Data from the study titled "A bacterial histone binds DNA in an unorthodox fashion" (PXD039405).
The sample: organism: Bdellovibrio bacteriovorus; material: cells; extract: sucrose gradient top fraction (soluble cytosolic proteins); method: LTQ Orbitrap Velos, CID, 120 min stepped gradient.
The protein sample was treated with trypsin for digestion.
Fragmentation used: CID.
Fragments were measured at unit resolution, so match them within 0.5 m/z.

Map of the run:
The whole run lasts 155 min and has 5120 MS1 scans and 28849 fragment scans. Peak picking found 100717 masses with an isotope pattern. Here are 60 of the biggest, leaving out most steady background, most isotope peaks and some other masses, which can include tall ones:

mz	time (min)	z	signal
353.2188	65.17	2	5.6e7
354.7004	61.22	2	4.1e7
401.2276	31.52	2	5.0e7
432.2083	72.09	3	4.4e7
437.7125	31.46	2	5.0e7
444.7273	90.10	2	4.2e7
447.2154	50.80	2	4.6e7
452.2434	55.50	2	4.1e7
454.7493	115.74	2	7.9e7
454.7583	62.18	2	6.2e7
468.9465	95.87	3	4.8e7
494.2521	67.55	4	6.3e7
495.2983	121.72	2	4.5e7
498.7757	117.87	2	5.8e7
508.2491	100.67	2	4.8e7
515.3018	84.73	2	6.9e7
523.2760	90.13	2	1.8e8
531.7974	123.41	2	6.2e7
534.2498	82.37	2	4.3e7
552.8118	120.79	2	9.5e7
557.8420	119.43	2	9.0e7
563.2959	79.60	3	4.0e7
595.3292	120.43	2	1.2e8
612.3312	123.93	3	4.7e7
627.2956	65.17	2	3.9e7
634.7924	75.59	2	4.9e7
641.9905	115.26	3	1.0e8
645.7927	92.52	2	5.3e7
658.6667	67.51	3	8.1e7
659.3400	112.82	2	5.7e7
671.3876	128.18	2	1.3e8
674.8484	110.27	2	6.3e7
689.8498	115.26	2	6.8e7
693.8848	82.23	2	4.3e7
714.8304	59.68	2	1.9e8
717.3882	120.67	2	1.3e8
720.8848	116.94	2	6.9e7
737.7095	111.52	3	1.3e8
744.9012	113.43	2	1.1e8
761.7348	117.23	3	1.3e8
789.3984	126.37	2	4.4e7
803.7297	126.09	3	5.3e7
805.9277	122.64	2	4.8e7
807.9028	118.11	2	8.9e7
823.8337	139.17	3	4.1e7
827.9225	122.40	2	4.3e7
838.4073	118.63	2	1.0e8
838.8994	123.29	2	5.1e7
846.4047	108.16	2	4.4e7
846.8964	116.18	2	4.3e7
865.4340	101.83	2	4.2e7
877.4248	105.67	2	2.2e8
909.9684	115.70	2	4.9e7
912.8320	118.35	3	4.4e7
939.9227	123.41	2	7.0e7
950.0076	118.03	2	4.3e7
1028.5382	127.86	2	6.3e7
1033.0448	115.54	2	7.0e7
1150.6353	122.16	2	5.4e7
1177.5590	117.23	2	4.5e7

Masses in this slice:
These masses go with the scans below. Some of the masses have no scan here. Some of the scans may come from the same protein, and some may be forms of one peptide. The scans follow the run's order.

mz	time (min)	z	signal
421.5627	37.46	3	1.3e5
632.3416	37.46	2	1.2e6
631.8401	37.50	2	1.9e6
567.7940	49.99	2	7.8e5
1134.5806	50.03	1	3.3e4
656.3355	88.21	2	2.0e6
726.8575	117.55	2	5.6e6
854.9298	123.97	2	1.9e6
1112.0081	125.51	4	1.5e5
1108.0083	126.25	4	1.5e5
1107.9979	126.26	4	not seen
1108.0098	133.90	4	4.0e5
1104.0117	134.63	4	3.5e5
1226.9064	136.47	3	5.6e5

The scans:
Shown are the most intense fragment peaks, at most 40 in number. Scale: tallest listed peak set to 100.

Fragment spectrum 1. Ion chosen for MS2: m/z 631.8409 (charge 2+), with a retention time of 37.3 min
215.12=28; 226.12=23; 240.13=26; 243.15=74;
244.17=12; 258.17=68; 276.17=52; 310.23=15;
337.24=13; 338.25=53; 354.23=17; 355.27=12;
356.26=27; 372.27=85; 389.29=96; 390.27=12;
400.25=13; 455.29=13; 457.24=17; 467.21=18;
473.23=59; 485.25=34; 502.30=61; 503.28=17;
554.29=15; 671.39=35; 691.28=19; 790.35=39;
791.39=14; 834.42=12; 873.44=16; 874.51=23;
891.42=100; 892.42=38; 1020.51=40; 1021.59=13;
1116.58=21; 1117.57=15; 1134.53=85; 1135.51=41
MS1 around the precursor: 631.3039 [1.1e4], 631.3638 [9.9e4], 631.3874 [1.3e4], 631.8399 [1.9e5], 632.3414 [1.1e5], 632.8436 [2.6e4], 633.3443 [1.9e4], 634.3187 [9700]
Match: KNEGYVVTPQK
Reliability: 0.99
Identified fragments: 215.12 [a2], 226.12 [b2-NH3], 243.15 [b2], 354.23 [y3-H2O or b3-H2O], 372.27 [y3], 455.29 [y4-H2O], 473.23 [y4], 554.29 [y5-H2O], 671.39 [y6], 691.28 [b6], 790.35 [b7], 791.39 [b7 13C], 834.42 [y7], 873.44 [b8-H2O or y8-H2O], 874.51 [y8-NH3 or b8-NH3], 891.42 [y8], 892.42 [y8 13C], 1020.51 [y9], 1021.59 [y9 13C], 1116.58 [b10], 1134.53 [y10], 1135.51 [y10 13C]

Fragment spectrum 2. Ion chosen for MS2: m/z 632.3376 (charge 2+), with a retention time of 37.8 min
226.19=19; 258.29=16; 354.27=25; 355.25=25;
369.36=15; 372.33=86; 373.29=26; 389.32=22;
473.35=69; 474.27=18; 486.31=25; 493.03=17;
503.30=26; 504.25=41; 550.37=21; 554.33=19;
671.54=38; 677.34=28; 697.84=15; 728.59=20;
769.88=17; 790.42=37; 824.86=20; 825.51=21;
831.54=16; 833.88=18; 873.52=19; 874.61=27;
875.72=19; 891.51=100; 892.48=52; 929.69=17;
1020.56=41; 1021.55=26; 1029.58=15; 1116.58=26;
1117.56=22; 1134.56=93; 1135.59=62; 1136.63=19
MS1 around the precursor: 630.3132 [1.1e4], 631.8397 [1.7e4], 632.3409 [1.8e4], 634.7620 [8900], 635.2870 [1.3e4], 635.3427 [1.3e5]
Compared with scan 1, the neutral mass is about 0.99 Da heavier. The peaks in common include scan 1's y3, y4, y6, y8 and y9.
Match: KN(deam)EGYVVTPQK
Reliability: 0.90
Other contenders: KNEGYVVTPQK isolated at M+1 (0.05)
Identified fragments (top candidate): 226.19 [b2-H2O], 354.27 [y3-H2O], 355.25 [y3-NH3 or b3-H2O], 372.33 [y3], 473.35 [y4], 474.27 [y4 13C], 554.33 [y5-H2O], 671.54 [y6], 873.52 [y8-H2O], 891.51 [y8], 1020.56 [y9], 1021.55 [y9 13C], 1135.59 [y10], 1136.63 [y10 13C]

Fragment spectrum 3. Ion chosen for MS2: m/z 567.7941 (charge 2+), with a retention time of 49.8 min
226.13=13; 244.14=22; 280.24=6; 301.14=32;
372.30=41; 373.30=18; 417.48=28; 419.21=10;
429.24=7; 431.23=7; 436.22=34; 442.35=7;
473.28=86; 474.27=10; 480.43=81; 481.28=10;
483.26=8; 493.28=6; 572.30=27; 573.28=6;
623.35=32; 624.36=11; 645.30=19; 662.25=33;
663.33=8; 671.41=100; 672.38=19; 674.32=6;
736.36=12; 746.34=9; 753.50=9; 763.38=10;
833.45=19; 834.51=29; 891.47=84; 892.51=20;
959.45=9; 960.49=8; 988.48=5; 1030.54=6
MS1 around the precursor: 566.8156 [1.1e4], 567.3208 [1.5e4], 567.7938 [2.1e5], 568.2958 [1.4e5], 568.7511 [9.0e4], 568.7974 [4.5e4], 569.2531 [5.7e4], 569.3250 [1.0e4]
Relative to scan 1, this peptide measures about 128.09 Da lighter. Shared peaks include scan 1's y3, y4, y6, y7 and y8. Shifted by that mass: scan 1's b7 to 662.25 (b6 here), b10 to 988.48 (b9 here).
Match: NEGYVVTPQK
Reliability: 0.99
Identified fragments: 226.13 [b2-H2O], 244.14 [b2], 301.14 [b3], 372.30 [y3], 436.22 [a4], 473.28 [y4], 474.27 [y4 13C], 572.30 [y5], 573.28 [y5 13C], 645.30 [b6-NH3], 662.25 [b6], 663.33 [b6 13C], 671.41 [y6], 672.38 [y6 13C], 746.34 [b7-NH3], 763.38 [b7], 834.51 [y7], 891.47 [y8], 892.51 [y8 13C], 988.48 [b9]

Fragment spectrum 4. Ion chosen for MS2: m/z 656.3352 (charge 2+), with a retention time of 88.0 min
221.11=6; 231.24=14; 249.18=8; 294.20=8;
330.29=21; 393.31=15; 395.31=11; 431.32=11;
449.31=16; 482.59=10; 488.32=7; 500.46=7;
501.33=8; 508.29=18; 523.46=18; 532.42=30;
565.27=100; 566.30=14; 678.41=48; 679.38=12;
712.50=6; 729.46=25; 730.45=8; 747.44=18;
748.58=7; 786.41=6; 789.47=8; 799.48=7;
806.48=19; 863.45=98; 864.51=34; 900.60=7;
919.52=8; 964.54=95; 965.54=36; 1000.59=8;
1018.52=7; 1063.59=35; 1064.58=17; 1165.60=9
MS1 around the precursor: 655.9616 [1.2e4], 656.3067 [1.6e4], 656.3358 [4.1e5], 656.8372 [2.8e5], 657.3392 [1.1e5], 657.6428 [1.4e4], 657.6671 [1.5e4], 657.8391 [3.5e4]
Match: FTVTGQLGDVM(ox)K
Reliability: 0.99
Identified fragments: 221.11 [a2], 231.24 [b2-H2O], 249.18 [b2], 294.20 [y2], 330.29 [b3-H2O], 393.31 [y3], 431.32 [b4-H2O], 449.31 [b4], 488.32 [b5-H2O], 508.29 [y4], 523.46 [y10-H2O^2], 532.42 [y10^2], 565.27 [y5], 566.30 [y5 13C], 678.41 [y6], 679.38 [y6 13C], 729.46 [b7-H2O], 747.44 [b7], 748.58 [b7 13C], 786.41 [b8-H2O], 789.47 [y7-NH3], 806.48 [y7], 863.45 [y8], 864.51 [y8 13C], 919.52 [b9], 964.54 [y9], 965.54 [y9 13C], 1000.59 [b10-H2O], 1018.52 [b10], 1063.59 [y10], 1064.58 [y10 13C], 1165.60 [b11]

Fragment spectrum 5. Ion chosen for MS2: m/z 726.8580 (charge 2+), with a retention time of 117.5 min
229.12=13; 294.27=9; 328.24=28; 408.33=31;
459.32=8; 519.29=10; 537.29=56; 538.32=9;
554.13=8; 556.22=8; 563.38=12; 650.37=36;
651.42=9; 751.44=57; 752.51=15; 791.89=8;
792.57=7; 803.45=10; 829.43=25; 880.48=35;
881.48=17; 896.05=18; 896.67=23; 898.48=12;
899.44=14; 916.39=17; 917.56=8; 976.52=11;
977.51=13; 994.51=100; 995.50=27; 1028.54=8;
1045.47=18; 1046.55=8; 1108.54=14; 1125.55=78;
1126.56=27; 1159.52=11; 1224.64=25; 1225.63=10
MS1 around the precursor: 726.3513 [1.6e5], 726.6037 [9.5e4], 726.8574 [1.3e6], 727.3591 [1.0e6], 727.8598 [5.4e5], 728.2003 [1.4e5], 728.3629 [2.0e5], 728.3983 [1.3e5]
Match: DIVMNETLENFK
Reliability: 0.99
Identified fragments: 229.12 [b2], 294.27 [y2], 328.24 [b3], 408.33 [y3], 459.32 [b4], 519.29 [y4-H2O], 537.29 [y4], 538.32 [y4 13C], 554.13 [y9-H2O^2], 556.22 [b5-NH3], 563.38 [y9^2], 650.37 [y5], 651.42 [y5 13C], 751.44 [y6], 752.51 [y6 13C], 803.45 [b7], 880.48 [y7], 881.48 [y7 13C], 898.48 [b8-H2O], 899.44 [b8-NH3], 916.39 [b8], 917.56 [b8 13C], 976.52 [y8-H2O], 977.51 [y8-NH3], 994.51 [y8], 995.50 [y8 13C], 1028.54 [b9-NH3], 1045.47 [b9], 1046.55 [b9 13C], 1108.54 [y9-NH3], 1125.55 [y9], 1126.56 [y9 13C], 1159.52 [b10], 1224.64 [y10], 1225.63 [y10 13C]

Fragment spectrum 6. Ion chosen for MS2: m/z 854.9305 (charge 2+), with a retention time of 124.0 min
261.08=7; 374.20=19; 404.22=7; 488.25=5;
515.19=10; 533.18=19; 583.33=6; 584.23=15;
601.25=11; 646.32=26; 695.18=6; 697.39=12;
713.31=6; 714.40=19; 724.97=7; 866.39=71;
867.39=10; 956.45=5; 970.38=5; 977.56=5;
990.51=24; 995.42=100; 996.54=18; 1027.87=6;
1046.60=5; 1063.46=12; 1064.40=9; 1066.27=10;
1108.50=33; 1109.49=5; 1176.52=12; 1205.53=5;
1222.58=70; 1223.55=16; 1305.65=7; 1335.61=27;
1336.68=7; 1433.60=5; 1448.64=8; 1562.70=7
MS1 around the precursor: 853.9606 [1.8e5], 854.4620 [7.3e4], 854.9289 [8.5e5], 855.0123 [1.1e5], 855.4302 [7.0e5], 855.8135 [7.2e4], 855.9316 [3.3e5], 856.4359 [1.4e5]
Match: MEIINLEGYIEQEK
Reliability: 0.99
Identified fragments: 261.08 [b2], 374.20 [b3], 404.22 [y3], 515.19 [y4-H2O], 533.18 [y4], 583.33 [b5-H2O], 584.23 [b5-NH3], 601.25 [b5], 646.32 [y5], 697.39 [b6-NH3], 714.40 [b6], 724.97 [y12^2], 866.39 [y7], 867.39 [y7 13C], 977.56 [y8-H2O], 995.42 [y8], 996.54 [y8 13C], 1063.46 [b9], 1064.40 [b9 13C], 1108.50 [y9], 1109.49 [y9 13C], 1176.52 [b10], 1205.53 [y10-NH3], 1222.58 [y10], 1223.55 [y10 13C], 1305.65 [b11], 1335.61 [y11], 1336.68 [y11 13C], 1433.60 [b12], 1448.64 [y12], 1562.70 [b13]

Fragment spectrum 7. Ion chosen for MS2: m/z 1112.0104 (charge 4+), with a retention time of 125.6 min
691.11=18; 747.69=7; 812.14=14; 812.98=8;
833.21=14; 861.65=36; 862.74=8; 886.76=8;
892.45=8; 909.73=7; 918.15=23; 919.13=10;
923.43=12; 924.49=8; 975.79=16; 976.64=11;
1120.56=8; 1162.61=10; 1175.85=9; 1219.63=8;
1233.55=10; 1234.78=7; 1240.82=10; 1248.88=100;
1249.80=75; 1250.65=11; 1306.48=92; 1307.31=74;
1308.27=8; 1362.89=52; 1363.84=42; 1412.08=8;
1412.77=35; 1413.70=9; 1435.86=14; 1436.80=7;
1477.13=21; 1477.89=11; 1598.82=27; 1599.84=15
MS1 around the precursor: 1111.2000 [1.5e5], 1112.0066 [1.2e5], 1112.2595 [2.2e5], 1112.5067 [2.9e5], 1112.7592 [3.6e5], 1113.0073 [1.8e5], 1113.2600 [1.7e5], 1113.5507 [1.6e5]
Match: M(ox)ANDFRGDPAAAM(ox)LEVLDPEQNNNFQDHYLELEYDLSK
Reliability: 0.60
Identified fragments: 691.11 [b13^2], 747.69 [b14^2], 812.14 [b15^2], 833.21 [y20^3], 861.65 [b16^2], 918.15 [b17^2], 923.43 [b8], 924.49 [b8 13C], 975.79 [b18^2], 1162.61 [b11], 1233.55 [b12], 1248.88 [y20^2], 1306.48 [y21^2], 1362.89 [y22^2], 1412.08 [y23^2], 1477.13 [y24^2]

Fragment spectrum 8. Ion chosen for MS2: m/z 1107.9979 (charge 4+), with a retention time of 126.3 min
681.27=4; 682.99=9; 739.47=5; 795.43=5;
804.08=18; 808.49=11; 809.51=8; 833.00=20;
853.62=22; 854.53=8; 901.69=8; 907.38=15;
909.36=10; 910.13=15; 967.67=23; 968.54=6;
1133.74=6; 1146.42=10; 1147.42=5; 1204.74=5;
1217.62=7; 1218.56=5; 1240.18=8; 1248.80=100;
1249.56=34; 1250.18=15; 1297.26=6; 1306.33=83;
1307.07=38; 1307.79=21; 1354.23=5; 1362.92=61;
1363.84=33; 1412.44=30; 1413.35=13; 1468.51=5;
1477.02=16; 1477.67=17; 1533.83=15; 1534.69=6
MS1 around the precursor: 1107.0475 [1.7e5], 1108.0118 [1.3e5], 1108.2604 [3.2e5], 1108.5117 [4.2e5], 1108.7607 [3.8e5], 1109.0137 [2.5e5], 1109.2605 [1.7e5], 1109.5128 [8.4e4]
Match: MANDFRGDPAAAM(ox)LEVLDPEQNNNFQDHYLELEYDLSK
Reliability: 0.55
Identified fragments: 682.99 [b13^2], 739.47 [b14^2], 804.08 [b15^2], 833.00 [y20^3], 853.62 [b16^2], 907.38 [b8], 910.13 [b17^2], 967.67 [b18^2], 1146.42 [b11], 1147.42 [b11 13C], 1217.62 [b12], 1218.56 [b12 13C], 1248.80 [y20^2], 1297.26 [y21-H2O^2], 1306.33 [y21^2], 1307.07 [b24-H2O^2 or b24-NH3^2], 1362.92 [y22^2], 1412.44 [y23^2], 1477.02 [y24^2], 1477.67 [b14]

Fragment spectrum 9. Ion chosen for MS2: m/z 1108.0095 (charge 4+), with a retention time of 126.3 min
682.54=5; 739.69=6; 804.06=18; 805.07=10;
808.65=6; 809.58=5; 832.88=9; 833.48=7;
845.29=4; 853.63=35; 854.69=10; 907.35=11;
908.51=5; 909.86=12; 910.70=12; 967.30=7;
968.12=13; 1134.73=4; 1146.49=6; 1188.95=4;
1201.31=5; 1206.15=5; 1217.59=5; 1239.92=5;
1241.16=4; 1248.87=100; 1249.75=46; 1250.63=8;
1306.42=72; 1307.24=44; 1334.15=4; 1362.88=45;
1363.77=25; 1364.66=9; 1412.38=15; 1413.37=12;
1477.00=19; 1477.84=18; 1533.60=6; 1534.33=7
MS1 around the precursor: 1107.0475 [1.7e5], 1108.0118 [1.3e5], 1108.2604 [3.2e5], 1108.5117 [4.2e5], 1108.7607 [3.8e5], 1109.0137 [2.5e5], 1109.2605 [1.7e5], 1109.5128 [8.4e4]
Match: MANDFRGDPAAAM(ox)LEVLDPEQNNNFQDHYLELEYDLSK
Reliability: 0.75
Other contenders: M(ox)ANDFRGDPAAAMLEVLDPEQNNNFQDHYLELEYDLSK (0.15)
Identified fragments (top candidate): 739.69 [b14^2], 804.06 [b15^2], 832.88 [y20^3], 853.63 [b16^2], 907.35 [b8], 908.51 [b8 13C], 909.86 [b17^2], 1146.49 [b11], 1217.59 [b12], 1248.87 [y20^2], 1306.42 [y21^2], 1362.88 [y22^2], 1412.38 [y23^2], 1477.00 [y24^2], 1533.60 [y25^2]

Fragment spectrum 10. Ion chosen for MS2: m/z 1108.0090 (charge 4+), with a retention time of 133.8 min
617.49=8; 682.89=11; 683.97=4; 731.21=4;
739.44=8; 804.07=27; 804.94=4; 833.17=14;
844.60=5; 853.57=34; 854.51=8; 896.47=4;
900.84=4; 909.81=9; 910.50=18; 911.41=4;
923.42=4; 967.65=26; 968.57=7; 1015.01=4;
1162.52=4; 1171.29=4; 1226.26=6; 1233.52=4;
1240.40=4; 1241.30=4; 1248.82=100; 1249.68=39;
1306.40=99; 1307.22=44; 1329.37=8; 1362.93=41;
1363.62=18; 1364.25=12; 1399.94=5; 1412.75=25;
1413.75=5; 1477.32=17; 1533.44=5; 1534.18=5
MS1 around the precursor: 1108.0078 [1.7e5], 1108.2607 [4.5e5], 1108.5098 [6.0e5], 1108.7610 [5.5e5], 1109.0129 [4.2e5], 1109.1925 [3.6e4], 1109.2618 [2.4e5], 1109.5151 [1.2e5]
Match: M(ox)ANDFRGDPAAAMLEVLDPEQNNNFQDHYLELEYDLSK
Reliability: 0.85
Identified fragments: 617.49 [b12^2], 682.89 [b13^2], 739.44 [b14^2], 804.07 [b15^2], 833.17 [y20^3], 853.57 [b16^2], 909.81 [b17^2], 923.42 [b8], 967.65 [b18^2], 1162.52 [b11], 1233.52 [b12], 1248.82 [y20^2], 1306.40 [y21^2], 1362.93 [y22^2], 1533.44 [y25^2]

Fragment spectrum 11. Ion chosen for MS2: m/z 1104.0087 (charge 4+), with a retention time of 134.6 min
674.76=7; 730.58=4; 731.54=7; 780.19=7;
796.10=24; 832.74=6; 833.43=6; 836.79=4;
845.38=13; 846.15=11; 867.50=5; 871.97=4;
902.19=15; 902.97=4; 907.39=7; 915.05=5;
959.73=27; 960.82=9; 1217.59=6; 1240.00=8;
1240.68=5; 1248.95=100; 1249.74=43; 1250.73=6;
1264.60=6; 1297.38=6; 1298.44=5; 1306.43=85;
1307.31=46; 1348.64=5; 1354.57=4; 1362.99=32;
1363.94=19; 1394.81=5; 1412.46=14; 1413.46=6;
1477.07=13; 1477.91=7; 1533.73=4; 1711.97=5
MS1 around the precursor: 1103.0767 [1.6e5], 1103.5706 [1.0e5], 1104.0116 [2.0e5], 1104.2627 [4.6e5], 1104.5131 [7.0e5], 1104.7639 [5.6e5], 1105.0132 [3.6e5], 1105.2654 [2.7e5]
Relative to scan 10, this peptide measures about 16.00 Da lighter. The peaks in common include scan 10's y20^2, y21^2 and y22^2. Moved by the same mass, divided by the ion's charge: scan 10's b8 to 907.39, b12 to 1217.59, b13^2 to 674.76, b14^2 to 731.54, b15^2 to 796.10.
Match: MANDFRGDPAAAMLEVLDPEQNNNFQDHYLELEYDLSK
Reliability: 0.90
Identified fragments: 674.76 [b13^2], 731.54 [b14^2], 796.10 [b15^2], 845.38 [b16^2], 867.50 [y7], 902.19 [b17^2], 907.39 [b8], 959.73 [b18^2], 1217.59 [b12], 1248.95 [y20^2], 1306.43 [y21^2], 1348.64 [b13], 1362.99 [y22^2], 1412.46 [y23^2], 1477.07 [y24^2]

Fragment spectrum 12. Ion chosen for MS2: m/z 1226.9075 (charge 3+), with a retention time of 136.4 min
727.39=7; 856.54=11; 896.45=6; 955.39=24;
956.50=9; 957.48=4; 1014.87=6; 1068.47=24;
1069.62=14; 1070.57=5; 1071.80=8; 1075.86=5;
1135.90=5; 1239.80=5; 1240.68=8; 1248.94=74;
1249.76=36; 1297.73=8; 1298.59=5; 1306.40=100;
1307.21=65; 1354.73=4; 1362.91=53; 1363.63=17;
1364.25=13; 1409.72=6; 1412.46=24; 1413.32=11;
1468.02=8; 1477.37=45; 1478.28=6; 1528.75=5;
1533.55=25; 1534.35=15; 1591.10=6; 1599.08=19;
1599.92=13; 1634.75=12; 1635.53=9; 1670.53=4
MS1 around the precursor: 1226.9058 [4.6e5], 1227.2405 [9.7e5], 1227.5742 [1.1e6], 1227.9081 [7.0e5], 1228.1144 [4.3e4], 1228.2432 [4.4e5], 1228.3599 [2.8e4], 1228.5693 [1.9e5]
Compared with scan 11, the neutral mass is about 734.31 Da lighter. Shared peaks include that scan's y20^2, y21^2, y22^2 and y23^2.
Match: GDPAAAMLEVLDPEQNNNFQDHYLELEYDLSK
Reliability: 0.90
Identified fragments: 727.39 [b8], 856.54 [b9], 955.39 [b10], 956.50 [b10 13C], 1014.87 [y16^2], 1068.47 [b11], 1069.62 [b11 13C], 1071.80 [y17^2], 1248.94 [y20^2], 1306.40 [y21^2], 1362.91 [y22^2], 1412.46 [y23^2], 1533.55 [y25^2], 1599.08 [y26^2], 1634.75 [y13-H2O or y27^2]

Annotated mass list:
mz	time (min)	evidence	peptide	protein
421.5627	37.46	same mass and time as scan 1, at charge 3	KNEGYVVTPQK	lon
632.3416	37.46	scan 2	KN(deam)EGYVVTPQK	lon
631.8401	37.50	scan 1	KNEGYVVTPQK	lon
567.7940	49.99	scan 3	NEGYVVTPQK	lon
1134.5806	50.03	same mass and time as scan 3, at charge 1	NEGYVVTPQK	lon
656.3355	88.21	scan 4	FTVTGQLGDVM(ox)K	lon
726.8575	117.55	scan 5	DIVMNETLENFK	lon
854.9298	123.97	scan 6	MEIINLEGYIEQEK	lon
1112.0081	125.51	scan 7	M(ox)ANDFRGDPAAAM(ox)LEVLDPEQNNNFQDHYLELEYDLSK (uncertain)	lon, if the peptide is right
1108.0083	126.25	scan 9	MANDFRGDPAAAM(ox)LEVLDPEQNNNFQDHYLELEYDLSK (site uncertain)	lon
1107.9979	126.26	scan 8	MANDFRGDPAAAM(ox)LEVLDPEQNNNFQDHYLELEYDLSK (uncertain)	lon, if the peptide is right
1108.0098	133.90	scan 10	M(ox)ANDFRGDPAAAMLEVLDPEQNNNFQDHYLELEYDLSK	lon
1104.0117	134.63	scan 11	MANDFRGDPAAAMLEVLDPEQNNNFQDHYLELEYDLSK	lon
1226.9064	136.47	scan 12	GDPAAAMLEVLDPEQNNNFQDHYLELEYDLSK	lon

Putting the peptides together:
- Scans 1, 2, 3, 4, 5, 6, 9, 10, 11 and 12: 7 peptides of Lon protease (lon, Q6MH16). These scans cover residues 426-463, 484-497, 557-568, 593-603 and 653-664 of its 831 residues. Scans 7 and 8 may belong here too.